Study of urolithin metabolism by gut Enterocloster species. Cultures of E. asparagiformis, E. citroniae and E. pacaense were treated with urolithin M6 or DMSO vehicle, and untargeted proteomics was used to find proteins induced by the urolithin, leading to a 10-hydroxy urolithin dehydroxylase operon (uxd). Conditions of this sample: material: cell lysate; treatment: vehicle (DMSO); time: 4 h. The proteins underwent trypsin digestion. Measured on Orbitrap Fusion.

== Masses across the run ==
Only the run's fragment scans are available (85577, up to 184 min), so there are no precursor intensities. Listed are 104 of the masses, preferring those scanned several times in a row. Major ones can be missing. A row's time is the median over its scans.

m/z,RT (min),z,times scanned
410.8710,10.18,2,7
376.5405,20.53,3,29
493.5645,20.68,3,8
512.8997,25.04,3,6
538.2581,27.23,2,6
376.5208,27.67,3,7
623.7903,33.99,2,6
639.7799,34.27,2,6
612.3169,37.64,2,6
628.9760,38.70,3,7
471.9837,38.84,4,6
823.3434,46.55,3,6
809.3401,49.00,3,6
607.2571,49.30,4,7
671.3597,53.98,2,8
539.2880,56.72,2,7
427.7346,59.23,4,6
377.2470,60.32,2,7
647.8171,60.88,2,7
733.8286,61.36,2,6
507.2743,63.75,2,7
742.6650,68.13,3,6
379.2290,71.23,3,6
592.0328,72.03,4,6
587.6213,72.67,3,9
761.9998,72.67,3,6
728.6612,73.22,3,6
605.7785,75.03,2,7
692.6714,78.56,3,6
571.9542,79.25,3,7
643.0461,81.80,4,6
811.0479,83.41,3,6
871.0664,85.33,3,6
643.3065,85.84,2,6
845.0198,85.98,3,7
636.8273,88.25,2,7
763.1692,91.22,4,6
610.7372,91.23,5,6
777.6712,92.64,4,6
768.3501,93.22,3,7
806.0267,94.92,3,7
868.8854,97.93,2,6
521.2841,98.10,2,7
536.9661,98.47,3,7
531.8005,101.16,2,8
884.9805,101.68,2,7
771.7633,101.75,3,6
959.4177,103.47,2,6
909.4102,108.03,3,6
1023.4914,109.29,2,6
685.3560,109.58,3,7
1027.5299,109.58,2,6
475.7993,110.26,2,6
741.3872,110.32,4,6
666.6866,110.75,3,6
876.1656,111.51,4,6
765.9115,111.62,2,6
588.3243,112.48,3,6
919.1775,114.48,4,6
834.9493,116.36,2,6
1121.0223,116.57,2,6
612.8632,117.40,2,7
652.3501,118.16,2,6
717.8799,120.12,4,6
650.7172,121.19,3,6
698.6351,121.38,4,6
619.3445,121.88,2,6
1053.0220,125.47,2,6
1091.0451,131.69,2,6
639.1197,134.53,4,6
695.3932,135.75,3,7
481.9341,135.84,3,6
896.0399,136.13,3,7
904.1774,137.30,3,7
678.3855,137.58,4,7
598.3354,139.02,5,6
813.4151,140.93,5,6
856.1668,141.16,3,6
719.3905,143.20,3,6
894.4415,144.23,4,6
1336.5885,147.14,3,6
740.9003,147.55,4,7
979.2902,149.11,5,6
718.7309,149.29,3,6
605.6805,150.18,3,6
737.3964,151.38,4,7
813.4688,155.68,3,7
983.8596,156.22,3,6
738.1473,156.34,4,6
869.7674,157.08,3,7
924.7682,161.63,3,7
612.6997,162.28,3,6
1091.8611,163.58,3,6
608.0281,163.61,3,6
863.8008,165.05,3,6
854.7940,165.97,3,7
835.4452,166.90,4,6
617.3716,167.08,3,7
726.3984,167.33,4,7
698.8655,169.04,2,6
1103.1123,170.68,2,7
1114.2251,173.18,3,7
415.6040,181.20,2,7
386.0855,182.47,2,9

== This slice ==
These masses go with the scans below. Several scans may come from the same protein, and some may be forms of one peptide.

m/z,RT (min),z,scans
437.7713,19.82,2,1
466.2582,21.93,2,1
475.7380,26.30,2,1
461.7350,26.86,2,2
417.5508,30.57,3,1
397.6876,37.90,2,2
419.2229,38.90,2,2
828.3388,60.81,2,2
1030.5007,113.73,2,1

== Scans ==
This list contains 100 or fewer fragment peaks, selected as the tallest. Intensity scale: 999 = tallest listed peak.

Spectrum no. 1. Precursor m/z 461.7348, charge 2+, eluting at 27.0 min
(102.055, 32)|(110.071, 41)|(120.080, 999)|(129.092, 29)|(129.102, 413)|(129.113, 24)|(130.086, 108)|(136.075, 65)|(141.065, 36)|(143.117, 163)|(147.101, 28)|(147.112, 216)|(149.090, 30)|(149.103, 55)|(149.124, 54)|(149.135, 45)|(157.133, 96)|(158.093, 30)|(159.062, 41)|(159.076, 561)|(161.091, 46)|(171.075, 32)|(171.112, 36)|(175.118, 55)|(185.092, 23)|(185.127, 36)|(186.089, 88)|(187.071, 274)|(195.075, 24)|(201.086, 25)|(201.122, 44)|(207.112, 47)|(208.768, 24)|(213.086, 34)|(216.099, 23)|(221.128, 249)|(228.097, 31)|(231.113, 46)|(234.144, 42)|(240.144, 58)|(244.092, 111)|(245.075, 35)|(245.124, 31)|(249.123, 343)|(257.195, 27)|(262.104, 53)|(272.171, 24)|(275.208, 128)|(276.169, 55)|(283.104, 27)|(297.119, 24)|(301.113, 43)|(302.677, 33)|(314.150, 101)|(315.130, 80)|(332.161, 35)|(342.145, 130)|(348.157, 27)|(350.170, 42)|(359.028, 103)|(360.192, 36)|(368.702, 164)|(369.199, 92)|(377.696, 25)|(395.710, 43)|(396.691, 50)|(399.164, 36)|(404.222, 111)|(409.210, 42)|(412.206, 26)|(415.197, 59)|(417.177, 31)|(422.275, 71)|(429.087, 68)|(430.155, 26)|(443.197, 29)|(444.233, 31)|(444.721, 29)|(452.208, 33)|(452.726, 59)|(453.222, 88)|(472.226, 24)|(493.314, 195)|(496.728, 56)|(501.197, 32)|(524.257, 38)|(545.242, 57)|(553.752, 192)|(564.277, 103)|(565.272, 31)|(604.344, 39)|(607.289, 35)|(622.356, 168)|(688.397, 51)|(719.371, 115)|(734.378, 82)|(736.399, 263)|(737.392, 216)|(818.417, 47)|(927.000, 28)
Putative IDs:
  DANEAFKK 0.99
Identified fragments: 102.055 = imm(E); 120.080 = imm(F); 129.102 = y1-H2O; 130.086 = y1-NH3; 147.112 = y1; 158.093 = int AN-CO; 159.076 = a2; 186.089 = int AN; 187.071 = b2; 201.086 = int EA; 216.099 = int NE-CO; 244.092 = int NE; 257.195 = y2-H2O; 275.208 = y2; 276.169 = int FK; 283.104 = b3-H2O; 297.119 = int ANE-H2O; 301.113 = b3; 302.677 = y5-H2O^2; 315.130 = int ANE; 348.157 = int EAF; 360.192 = y6-NH3^2; 368.702 = y6^2; 395.710 = y7-NH3^2; 404.222 = y7^2; 422.275 = y3; 430.155 = b4; 452.726 = prec-H2O^2; 453.222 = prec-NH3^2; 493.314 = y4; 501.197 = b5; 604.344 = y5-H2O; 622.356 = y5; 719.371 = y6-NH3; 736.399 = y6

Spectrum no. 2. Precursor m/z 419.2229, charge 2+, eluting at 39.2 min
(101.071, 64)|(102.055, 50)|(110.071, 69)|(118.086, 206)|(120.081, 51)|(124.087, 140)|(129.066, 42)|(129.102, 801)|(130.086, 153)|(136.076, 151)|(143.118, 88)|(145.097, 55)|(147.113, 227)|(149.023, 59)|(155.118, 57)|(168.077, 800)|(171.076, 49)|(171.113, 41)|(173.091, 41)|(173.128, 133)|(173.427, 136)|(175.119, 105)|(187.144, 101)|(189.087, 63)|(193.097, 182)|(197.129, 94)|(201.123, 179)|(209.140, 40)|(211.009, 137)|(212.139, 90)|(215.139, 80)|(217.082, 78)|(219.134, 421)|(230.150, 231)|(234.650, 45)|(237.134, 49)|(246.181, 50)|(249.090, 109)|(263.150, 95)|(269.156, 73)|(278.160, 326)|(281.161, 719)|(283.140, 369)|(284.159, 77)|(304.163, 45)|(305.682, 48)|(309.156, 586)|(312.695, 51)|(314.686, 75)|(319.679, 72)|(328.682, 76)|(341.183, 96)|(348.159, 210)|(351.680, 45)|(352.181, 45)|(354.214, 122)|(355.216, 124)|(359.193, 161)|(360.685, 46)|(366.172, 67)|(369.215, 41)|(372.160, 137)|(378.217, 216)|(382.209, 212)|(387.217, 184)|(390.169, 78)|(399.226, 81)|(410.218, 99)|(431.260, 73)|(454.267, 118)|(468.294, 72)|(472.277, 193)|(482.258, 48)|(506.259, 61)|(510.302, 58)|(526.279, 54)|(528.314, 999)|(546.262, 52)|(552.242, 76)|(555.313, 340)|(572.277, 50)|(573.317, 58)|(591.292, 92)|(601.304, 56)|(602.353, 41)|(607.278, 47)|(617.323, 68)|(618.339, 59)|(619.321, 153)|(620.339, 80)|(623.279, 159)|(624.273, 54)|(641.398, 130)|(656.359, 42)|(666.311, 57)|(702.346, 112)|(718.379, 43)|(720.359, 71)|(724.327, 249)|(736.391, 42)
Putative IDs:
  TKEIM[Oxidation]TV 0.99
Identified fragments: 102.055 = imm(E); 118.086 = y1; 201.123 = y2-H2O; 212.139 = b2-H2O; 219.134 = y2; 230.150 = b2; 341.183 = b3-H2O; 348.159 = y3-H2O; 351.680 = b6-H2O^2; 359.193 = b3; 360.685 = b6^2; 366.172 = y3; 410.218 = prec-H2O^2; 454.267 = b4-H2O; 472.277 = b4; 555.313 = b5-CH4SO; 601.304 = b5-H2O; 656.359 = b6-CH4SO; 702.346 = b6-H2O; 718.379 = y6-H2O; 720.359 = b6; 736.391 = y6

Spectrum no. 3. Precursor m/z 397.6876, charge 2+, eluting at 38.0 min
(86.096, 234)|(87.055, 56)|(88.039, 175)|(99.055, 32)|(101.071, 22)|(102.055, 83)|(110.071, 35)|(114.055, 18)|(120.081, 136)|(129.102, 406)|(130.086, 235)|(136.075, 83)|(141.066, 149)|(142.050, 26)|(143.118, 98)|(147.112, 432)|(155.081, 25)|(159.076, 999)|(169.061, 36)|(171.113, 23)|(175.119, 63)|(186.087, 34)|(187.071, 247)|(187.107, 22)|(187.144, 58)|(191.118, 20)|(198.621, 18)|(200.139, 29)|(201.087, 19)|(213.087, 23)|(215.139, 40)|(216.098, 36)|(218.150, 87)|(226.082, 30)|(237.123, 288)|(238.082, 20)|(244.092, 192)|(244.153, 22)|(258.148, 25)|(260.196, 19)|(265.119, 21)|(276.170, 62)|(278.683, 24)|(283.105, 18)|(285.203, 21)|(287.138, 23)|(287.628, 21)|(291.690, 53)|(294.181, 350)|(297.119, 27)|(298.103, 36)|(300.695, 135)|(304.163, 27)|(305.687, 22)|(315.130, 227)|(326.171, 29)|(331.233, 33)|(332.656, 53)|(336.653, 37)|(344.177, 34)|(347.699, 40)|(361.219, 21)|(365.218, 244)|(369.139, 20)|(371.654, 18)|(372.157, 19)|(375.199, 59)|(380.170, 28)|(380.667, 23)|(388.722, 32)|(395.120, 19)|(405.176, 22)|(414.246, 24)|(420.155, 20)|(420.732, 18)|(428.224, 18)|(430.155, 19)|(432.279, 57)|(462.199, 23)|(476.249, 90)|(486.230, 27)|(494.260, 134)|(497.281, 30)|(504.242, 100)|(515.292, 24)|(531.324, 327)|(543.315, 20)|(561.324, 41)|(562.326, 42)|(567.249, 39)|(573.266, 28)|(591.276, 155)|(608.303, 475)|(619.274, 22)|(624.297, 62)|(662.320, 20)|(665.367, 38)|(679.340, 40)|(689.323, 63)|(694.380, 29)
Compared with scan 1, this peptide measures about 128.09 Da lighter. Recurring here: that scan's b2, b4 and y1. Moved by the same mass: scan 1's y3 to 294.181 (y2 here), y4 to 365.218 (y3 here), y5 to 494.260 (y4 here), y6 to 608.303 (y5 here).
Putative IDs:
  DANEAFK 0.99
Identified fragments: 87.055 = imm(N); 88.039 = a1; 102.055 = imm(E); 120.081 = imm(F); 129.102 = y1-H2O; 130.086 = y1-NH3; 147.112 = y1; 159.076 = a2; 169.061 = b2-H2O; 186.087 = int AN; 187.071 = b2; 201.087 = int EA; 216.098 = int NE-CO; 226.082 = int NE-H2O; 244.092 = int NE; 276.170 = y2-H2O; 283.105 = b3-H2O; 294.181 = y2; 297.119 = int ANE-H2O; 315.130 = int ANE; 365.218 = y3; 430.155 = b4; 462.199 = int NEAF; 476.249 = y4-H2O; 494.260 = y4; 591.276 = y5-NH3; 608.303 = y5; 679.340 = y6
Apparently also in the isolation window: RKETLETLAK/3 at m/z 396.90, with 218.150 = y2; 285.203 = b2; 331.233 = y3; 414.246 = b3; 432.279 = y4; 515.292 = b4; 561.324 = y5

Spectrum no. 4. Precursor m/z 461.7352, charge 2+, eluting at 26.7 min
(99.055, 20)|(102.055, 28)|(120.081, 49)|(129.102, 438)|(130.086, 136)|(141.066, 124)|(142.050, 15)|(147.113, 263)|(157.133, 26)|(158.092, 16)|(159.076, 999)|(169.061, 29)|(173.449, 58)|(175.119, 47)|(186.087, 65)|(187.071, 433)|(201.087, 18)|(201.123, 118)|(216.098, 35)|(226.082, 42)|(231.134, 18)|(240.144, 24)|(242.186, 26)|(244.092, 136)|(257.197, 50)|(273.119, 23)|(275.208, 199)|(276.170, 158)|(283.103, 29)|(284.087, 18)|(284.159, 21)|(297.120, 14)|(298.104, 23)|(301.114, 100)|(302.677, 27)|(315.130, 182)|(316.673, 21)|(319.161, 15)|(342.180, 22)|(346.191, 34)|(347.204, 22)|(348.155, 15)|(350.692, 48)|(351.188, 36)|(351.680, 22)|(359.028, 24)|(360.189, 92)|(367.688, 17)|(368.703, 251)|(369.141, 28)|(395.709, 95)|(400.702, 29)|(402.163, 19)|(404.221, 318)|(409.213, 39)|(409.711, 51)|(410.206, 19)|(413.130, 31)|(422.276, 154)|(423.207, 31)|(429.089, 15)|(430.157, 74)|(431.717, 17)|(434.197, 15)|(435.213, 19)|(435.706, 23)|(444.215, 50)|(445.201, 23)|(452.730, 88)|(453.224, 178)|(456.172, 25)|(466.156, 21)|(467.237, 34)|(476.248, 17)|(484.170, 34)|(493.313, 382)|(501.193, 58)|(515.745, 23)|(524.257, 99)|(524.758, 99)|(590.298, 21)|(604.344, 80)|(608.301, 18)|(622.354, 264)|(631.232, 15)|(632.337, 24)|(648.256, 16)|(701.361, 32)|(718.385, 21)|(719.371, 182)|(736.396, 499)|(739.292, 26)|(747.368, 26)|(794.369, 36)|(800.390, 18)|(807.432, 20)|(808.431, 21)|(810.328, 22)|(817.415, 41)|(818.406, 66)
Same precursor as scan 1 and at about the same time. Shared peaks include that scan's y1, y2, y3, y4, y5, y6, y6^2 and y7^2.
Putative IDs:
  DANEAFKK 0.99
Identified fragments: 102.055 = imm(E); 120.081 = imm(F); 129.102 = y1-H2O; 130.086 = y1-NH3; 147.113 = y1; 158.092 = int AN-CO; 159.076 = a2; 169.061 = b2-H2O; 186.087 = int AN; 187.071 = b2; 201.087 = int EA; 216.098 = int NE-CO; 226.082 = int NE-H2O; 244.092 = int NE; 257.197 = y2-H2O; 273.119 = a3; 275.208 = y2; 276.170 = int FK; 283.103 = b3-H2O; 284.087 = b3-NH3; 297.120 = int ANE-H2O; 301.114 = b3; 302.677 = y5-H2O^2; 315.130 = int ANE; 348.155 = int EAF; 360.189 = y6-NH3^2; 368.703 = y6^2; 395.709 = y7-NH3^2; 402.163 = a4; 404.221 = y7^2; 413.130 = b4-NH3; 422.276 = y3; 430.157 = b4; 452.730 = prec-H2O^2; 453.224 = prec-NH3^2; 476.248 = int EAFK; 484.170 = b5-NH3; 493.313 = y4; 501.193 = b5; 604.344 = y5-H2O; 622.354 = y5; 631.232 = b6-NH3; 648.256 = b6; 718.385 = y6-H2O; 719.371 = y6-NH3; 736.396 = y6; 807.432 = y7

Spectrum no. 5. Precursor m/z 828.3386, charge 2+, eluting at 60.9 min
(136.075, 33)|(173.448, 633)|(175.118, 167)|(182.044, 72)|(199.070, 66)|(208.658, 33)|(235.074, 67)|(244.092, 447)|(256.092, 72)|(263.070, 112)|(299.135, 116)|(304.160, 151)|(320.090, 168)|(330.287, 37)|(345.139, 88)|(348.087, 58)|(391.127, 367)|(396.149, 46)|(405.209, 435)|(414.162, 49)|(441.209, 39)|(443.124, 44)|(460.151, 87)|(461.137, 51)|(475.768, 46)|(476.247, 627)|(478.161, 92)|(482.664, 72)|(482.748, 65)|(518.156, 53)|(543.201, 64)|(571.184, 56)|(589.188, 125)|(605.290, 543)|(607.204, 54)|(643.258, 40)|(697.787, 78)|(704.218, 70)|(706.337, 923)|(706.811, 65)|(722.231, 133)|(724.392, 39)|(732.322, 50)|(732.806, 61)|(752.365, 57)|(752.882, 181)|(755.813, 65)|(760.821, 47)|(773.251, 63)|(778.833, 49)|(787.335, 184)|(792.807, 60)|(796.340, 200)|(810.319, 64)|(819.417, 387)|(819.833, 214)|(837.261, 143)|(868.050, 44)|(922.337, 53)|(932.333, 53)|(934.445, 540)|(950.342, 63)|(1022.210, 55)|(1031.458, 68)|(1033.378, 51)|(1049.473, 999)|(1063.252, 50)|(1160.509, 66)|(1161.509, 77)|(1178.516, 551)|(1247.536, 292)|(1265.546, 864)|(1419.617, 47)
Putative IDs:
  AGDM[Oxidation]SEDDLTEATER 0.99
Identified fragments: 175.118 = y1; 235.074 = int M[Oxidation]S; 244.092 = b3; 263.070 = int DM[Oxidation]; 304.160 = y2; 320.090 = int GDM[Oxidation]; 391.127 = b4; 405.209 = y3; 414.162 = b5-CH4SO; 460.151 = b5-H2O; 476.247 = y4; 478.161 = b5; 543.201 = b6-CH4SO; 589.188 = b6-H2O; 605.290 = y5; 607.204 = b6; 697.787 = y12-H2O^2; 704.218 = b7-H2O; 706.337 = y6; 722.231 = b7; 760.821 = y14-CH4SO^2; 792.807 = y14^2; 796.340 = prec-CH4SO^2; 819.417 = y7; 819.833 = prec-NH3^2; 837.261 = b8; 932.333 = b9-H2O; 934.445 = y8; 950.342 = b9; 1031.458 = y9-H2O; 1033.378 = b10-H2O; 1049.473 = y9; 1160.509 = y10-H2O; 1161.509 = y10-H2O isotope; 1178.516 = y10; 1247.536 = y11-H2O; 1265.546 = y11

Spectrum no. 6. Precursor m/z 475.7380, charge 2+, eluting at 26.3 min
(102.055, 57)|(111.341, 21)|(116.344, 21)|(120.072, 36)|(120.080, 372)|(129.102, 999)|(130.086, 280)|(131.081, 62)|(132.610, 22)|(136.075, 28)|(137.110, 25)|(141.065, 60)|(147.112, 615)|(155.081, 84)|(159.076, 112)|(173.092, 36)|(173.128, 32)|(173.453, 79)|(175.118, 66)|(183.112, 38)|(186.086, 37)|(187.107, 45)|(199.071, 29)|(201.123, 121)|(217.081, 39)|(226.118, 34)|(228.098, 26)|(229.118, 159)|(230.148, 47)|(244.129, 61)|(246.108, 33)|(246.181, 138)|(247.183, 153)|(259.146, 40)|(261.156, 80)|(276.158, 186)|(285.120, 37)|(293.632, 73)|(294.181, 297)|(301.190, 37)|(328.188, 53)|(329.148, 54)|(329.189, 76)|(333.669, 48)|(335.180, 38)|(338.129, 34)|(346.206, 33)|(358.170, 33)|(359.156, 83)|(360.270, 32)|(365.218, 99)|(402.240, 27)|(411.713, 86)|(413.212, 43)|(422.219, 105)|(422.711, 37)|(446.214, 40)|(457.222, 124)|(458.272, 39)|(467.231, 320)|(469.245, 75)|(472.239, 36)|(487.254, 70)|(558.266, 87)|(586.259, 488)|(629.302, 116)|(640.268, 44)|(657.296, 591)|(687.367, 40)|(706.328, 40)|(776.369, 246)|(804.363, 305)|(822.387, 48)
Putative IDs:
  RDANEAFK 0.40
Identified fragments: 102.055 = imm(E); 120.080 = imm(F); 129.102 = y1-H2O; 130.086 = y1-NH3; 147.112 = y1; 186.086 = int AN; 285.120 = b5-NH3^2; 293.632 = b5^2; 294.181 = y2; 329.148 = b6^2; 365.218 = y3; 467.231 = prec-NH3^2; 558.266 = a5; 586.259 = b5; 629.302 = a6; 640.268 = b6-NH3; 657.296 = b6; 776.369 = a7; 804.363 = b7

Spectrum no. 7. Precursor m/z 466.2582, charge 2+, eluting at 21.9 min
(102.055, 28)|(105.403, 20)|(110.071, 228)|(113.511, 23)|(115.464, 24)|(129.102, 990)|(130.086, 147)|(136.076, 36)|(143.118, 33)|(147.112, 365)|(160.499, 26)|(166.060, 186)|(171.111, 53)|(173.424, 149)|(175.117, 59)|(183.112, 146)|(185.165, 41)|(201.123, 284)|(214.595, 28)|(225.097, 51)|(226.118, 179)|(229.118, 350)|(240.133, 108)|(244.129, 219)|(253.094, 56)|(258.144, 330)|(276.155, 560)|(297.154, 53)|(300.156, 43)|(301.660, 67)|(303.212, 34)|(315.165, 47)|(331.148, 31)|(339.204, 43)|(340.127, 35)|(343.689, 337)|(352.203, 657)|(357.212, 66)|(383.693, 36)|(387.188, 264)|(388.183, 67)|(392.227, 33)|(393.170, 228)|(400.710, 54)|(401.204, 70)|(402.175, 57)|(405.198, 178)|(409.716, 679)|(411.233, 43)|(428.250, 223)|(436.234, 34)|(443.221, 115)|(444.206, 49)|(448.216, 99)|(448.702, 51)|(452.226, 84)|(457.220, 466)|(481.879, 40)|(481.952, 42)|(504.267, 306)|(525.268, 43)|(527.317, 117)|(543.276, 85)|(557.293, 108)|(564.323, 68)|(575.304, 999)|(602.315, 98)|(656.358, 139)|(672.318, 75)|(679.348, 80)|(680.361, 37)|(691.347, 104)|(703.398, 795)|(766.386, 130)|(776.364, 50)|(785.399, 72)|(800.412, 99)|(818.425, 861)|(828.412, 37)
Putative IDs:
  IDKAVEEK 0.99
Identified fragments: 102.055 = imm(E); 129.102 = y1-H2O; 130.086 = y1-NH3; 143.118 = int AV-CO; 147.112 = y1; 171.111 = int AV; 201.123 = a2; 229.118 = b2; 244.129 = int DK; 258.144 = y2-H2O; 276.155 = y2; 300.156 = int AVE; 315.165 = int DKA; 339.204 = b3-H2O; 343.689 = y6-NH3^2; 352.203 = y6^2; 357.212 = b3; 387.188 = y3-H2O; 400.710 = y7-H2O^2; 401.204 = y7-NH3^2; 405.198 = y3; 409.716 = y7^2; 428.250 = b4; 504.267 = y4; 527.317 = b5; 557.293 = y5-H2O; 575.304 = y5; 656.358 = b6; 703.398 = y6; 785.399 = b7; 800.412 = y7-H2O; 818.425 = y7

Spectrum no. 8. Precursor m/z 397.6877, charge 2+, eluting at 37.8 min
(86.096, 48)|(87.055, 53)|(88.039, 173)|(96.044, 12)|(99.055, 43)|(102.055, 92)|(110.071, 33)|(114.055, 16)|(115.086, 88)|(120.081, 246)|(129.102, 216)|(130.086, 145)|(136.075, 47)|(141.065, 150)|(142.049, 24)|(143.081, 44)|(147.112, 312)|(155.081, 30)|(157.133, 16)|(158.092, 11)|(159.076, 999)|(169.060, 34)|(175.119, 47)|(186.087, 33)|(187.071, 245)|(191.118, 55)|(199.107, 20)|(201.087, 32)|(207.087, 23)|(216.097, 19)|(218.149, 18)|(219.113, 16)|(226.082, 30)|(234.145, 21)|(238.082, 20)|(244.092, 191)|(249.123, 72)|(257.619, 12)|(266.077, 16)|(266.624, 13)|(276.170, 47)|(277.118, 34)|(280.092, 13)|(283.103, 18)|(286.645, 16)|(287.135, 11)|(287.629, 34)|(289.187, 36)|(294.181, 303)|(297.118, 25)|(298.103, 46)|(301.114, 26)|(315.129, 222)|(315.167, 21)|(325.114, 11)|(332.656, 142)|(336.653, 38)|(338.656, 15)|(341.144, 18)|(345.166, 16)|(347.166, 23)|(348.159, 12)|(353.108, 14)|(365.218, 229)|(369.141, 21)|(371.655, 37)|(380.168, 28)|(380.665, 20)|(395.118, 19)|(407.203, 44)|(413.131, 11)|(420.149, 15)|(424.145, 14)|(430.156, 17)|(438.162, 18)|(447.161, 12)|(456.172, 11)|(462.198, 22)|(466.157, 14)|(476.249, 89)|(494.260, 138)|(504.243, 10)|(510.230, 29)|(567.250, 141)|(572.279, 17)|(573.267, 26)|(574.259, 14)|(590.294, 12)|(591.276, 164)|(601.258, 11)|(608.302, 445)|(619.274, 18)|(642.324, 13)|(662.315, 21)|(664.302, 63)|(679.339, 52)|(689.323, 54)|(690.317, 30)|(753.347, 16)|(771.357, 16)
The same precursor as scan 3 and at about the same time. Recurring here: that scan's b2, b4, y1, y2, y3, y4, y5 and y6.
Putative IDs:
  DANEAFK 0.99
Identified fragments: 87.055 = imm(N); 88.039 = a1; 102.055 = imm(E); 120.081 = imm(F); 129.102 = y1-H2O; 130.086 = y1-NH3; 147.112 = y1; 158.092 = int AN-CO; 159.076 = a2; 169.060 = b2-H2O; 186.087 = int AN; 187.071 = b2; 191.118 = int AF-CO; 201.087 = int EA; 216.097 = int NE-CO; 219.113 = int AF; 226.082 = int NE-H2O; 244.092 = int NE; 276.170 = y2-H2O; 283.103 = b3-H2O; 294.181 = y2; 297.118 = int ANE-H2O; 301.114 = b3; 315.129 = int ANE; 365.218 = y3; 413.131 = b4-NH3; 430.156 = b4; 462.198 = int NEAF; 476.249 = y4-H2O; 494.260 = y4; 590.294 = y5-H2O; 591.276 = y5-NH3; 608.302 = y5; 662.315 = y6-NH3; 679.339 = y6

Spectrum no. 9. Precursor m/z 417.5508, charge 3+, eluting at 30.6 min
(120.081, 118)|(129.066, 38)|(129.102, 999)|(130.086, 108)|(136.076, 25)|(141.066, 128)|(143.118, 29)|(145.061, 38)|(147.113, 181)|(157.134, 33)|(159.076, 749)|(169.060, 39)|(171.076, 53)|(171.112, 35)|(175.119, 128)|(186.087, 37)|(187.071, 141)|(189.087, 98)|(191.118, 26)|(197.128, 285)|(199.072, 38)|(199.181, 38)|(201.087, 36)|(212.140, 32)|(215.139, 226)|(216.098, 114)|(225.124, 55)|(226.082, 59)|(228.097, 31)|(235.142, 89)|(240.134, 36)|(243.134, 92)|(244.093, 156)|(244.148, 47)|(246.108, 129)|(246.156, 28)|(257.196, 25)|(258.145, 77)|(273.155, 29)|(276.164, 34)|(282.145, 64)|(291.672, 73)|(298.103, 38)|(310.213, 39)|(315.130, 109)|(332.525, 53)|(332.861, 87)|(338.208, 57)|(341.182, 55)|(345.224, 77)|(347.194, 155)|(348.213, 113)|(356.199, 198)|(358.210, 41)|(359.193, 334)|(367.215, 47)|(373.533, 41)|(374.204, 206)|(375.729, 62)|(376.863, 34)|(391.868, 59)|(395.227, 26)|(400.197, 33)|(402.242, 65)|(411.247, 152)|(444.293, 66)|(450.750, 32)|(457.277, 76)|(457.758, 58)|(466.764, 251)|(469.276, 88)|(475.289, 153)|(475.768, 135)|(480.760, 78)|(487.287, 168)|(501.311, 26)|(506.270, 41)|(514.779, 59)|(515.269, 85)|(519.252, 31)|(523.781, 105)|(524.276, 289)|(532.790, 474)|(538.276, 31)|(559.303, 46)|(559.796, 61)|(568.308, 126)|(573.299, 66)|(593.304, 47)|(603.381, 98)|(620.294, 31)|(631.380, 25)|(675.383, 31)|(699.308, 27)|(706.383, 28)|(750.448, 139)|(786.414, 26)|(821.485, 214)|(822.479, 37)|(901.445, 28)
Against scan 4, the neutral mass is about 328.17 Da heavier. Recurring here: that scan's b2 and y1. Shifted by that mass, divided by the ion's charge: that scan's y2 to 603.381 (y5 here), y3 to 750.448 (y6 here), y4 to 821.485 (y7 here), y6^2 to 532.790 (y9^2 here), y7^2 to 568.308 (y10^2 here).
Putative IDs:
  DANEAFKKAEK 0.99
Identified fragments: 120.081 = imm(F); 129.102 = y1-H2O; 130.086 = y1-NH3; 147.113 = y1; 159.076 = a2; 169.060 = b2-H2O; 187.071 = b2; 258.145 = y2-H2O; 315.130 = int ANE; 347.194 = y3; 367.215 = y6-NH3^2; 375.729 = y6^2; 402.242 = y7-H2O^2; 411.247 = y7^2; 457.277 = y4-H2O; 466.764 = y8-H2O^2; 475.289 = y4; 475.768 = y8^2; 523.781 = y9-H2O^2; 524.276 = y9-NH3^2; 532.790 = y9^2; 559.303 = y10-H2O^2; 559.796 = y10-NH3^2; 568.308 = y10^2; 603.381 = y5; 750.448 = y6; 821.485 = y7

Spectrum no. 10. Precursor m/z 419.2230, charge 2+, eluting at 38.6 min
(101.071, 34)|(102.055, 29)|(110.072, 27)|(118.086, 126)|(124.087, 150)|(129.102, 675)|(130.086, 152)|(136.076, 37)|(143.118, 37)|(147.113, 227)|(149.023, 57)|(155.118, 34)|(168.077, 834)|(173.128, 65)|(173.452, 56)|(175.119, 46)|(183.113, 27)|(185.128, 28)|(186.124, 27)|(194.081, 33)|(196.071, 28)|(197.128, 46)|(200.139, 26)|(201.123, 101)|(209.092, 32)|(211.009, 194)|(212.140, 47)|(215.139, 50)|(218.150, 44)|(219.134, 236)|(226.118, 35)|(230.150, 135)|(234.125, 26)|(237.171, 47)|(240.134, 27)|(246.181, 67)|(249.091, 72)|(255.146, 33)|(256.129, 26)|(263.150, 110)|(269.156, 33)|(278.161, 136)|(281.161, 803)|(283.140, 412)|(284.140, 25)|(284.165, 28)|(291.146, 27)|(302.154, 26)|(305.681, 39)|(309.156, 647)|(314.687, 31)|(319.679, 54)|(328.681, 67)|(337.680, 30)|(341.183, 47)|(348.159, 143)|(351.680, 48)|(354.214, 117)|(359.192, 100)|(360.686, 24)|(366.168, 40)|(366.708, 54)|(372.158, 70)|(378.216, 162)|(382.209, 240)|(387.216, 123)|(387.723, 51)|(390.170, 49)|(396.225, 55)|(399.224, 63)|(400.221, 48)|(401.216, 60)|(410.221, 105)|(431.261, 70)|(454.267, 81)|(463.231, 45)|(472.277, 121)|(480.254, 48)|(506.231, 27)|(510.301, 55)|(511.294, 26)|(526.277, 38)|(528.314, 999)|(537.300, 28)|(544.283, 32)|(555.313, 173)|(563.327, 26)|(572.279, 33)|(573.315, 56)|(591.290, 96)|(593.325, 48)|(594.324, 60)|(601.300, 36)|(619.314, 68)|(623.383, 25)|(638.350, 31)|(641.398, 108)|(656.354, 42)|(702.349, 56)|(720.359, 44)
Same precursor as scan 2. Recurring here: scan 2's b2, b3, b4, b6, b6^2, y1, y2 and y3.
Putative IDs:
  TKEIM[Oxidation]TV 0.90
Identified fragments: 102.055 = imm(E); 118.086 = y1; 201.123 = y2-H2O; 212.140 = b2-H2O; 219.134 = y2; 230.150 = b2; 341.183 = b3-H2O; 348.159 = y3-H2O; 351.680 = b6-H2O^2; 359.192 = b3; 360.686 = b6^2; 366.168 = y3; 410.221 = prec-H2O^2; 454.267 = b4-H2O; 472.277 = b4; 555.313 = b5-CH4SO; 601.300 = b5-H2O; 619.314 = b5; 702.349 = b6-H2O; 720.359 = b6

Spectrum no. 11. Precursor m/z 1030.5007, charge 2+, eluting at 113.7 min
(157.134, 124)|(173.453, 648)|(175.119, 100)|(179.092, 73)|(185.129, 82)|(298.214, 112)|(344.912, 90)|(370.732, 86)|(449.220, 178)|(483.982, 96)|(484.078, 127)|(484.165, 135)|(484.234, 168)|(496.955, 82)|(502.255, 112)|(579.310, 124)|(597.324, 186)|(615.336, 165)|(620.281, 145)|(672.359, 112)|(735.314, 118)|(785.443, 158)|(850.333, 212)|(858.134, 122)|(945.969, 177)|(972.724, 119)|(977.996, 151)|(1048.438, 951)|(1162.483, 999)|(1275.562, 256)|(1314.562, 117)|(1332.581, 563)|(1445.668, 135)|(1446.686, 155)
Putative IDs:
  AILTSELGINPTN[+0.9840]DGNC[+58.0055]IR 0.90
Identified fragments: 157.134 = a2; 175.119 = y1; 185.129 = b2; 298.214 = b3; 449.220 = y3; 597.324 = b6-H2O; 615.336 = b6; 620.281 = y5; 735.314 = y6; 785.443 = b8; 850.333 = y7; 1048.438 = y9; 1162.483 = y10; 1275.562 = y11; 1314.562 = y12-H2O; 1332.581 = y12; 1445.668 = y13

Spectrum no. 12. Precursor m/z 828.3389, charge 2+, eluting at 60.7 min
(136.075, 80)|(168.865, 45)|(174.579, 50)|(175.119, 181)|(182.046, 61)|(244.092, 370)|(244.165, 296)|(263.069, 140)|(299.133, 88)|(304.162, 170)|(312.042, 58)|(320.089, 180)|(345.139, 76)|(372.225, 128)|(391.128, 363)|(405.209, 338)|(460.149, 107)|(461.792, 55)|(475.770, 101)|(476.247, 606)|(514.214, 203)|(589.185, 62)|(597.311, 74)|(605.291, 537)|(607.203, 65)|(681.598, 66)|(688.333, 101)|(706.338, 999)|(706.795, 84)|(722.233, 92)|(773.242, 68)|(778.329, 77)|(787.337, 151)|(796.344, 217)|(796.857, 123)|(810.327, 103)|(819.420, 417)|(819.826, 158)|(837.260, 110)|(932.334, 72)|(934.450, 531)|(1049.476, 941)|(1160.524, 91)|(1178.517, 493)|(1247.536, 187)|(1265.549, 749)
The same precursor as scan 5 and at about the same time. Shared peaks include scan 5's y4, y5, y6, y7, y8, y9, y10 and y11.
Putative IDs:
  AGDM[Oxidation]SEDDLTEATER 0.99
Identified fragments: 175.119 = y1; 244.092 = b3; 263.069 = int DM[Oxidation]; 304.162 = y2; 320.089 = int GDM[Oxidation]; 391.128 = b4; 405.209 = y3; 460.149 = b5-H2O; 476.247 = y4; 605.291 = y5; 607.203 = b6; 688.333 = y6-H2O; 706.338 = y6; 706.795 = y12^2; 722.233 = b7; 796.344 = prec-CH4SO^2; 819.420 = y7; 819.826 = prec-NH3^2; 837.260 = b8; 932.334 = b9-H2O; 934.450 = y8; 1049.476 = y9; 1178.517 = y10; 1247.536 = y11-H2O; 1265.549 = y11

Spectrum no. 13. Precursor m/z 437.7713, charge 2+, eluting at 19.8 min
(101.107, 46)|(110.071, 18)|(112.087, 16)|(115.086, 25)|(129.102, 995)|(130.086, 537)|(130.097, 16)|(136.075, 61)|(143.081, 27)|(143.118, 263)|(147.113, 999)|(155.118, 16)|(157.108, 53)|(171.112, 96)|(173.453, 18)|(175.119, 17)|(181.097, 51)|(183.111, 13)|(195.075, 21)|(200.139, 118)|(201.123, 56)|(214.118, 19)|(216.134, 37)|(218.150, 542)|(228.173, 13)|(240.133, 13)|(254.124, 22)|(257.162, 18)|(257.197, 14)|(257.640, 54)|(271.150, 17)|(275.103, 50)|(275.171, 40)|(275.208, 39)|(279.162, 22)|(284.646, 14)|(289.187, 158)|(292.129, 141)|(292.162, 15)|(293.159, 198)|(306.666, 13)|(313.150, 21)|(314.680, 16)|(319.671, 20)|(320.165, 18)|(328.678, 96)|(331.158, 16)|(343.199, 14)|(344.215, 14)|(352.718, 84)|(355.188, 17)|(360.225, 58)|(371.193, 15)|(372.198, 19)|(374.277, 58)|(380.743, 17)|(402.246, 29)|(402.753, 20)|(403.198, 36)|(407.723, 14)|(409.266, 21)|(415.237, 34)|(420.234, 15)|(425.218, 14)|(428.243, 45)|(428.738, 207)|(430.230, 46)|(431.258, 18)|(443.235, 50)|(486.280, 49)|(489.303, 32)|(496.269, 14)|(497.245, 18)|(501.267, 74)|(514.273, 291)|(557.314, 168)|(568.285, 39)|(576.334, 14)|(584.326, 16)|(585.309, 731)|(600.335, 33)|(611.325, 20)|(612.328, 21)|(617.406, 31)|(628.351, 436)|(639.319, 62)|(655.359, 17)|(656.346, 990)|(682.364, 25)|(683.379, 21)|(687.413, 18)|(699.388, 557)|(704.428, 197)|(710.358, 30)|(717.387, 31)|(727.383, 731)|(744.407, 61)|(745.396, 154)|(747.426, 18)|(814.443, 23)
Putative IDs:
  AVSKDVKK 0.99
Identified fragments: 101.107 = imm(K); 129.102 = y1-H2O; 130.086 = y1-NH3; 143.118 = a2; 147.113 = y1; 171.112 = b2; 240.133 = b3-H2O; 257.197 = y2-H2O; 275.208 = y2; 292.162 = b6-NH3^2; 313.150 = int SKD-H2O; 331.158 = int SKD; 343.199 = int KDV; 352.718 = y6^2; 374.277 = y3; 430.230 = int VSKD; 489.303 = y4; 501.267 = b5; 600.335 = b6; 704.428 = y6
Apparently also in the isolation window: RNTAAAAAK/2 at m/z 437.25, with 218.150 = y2; 271.150 = b2; 289.187 = y3; 360.225 = y4; 372.198 = b3; 431.258 = y5; 443.235 = b4; 514.273 = b5; 585.309 = b6; 656.346 = b7; 717.387 = y8; 727.383 = b8

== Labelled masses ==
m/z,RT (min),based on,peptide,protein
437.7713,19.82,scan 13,AVSKDVKK,frr
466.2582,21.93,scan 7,IDKAVEEK,frr
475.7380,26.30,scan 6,RDANEAFK (only a guess),"frr, if the peptide is right"
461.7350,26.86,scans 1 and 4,DANEAFKK,frr
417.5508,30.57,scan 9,DANEAFKKAEK,frr
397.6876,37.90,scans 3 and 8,DANEAFK,frr
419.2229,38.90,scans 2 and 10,TKEIM[Oxidation]TV,frr
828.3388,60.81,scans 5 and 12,AGDM[Oxidation]SEDDLTEATER,frr
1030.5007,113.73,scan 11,AILTSELGINPTN[+0.9840]DGNC[+58.0055]IR,frr

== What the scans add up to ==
- Scans 1, 2, 3, 4, 5, 7, 8, 9, 10, 11, 12 and 13: 8 peptides of Ribosome-recycling factor (frr, A0A3E2VGI4, Enterocloster citroniae). These scans cover residues 79-97, 110-117, 132-157 and 169-183 of its 183 residues. Scan 6 may belong here too.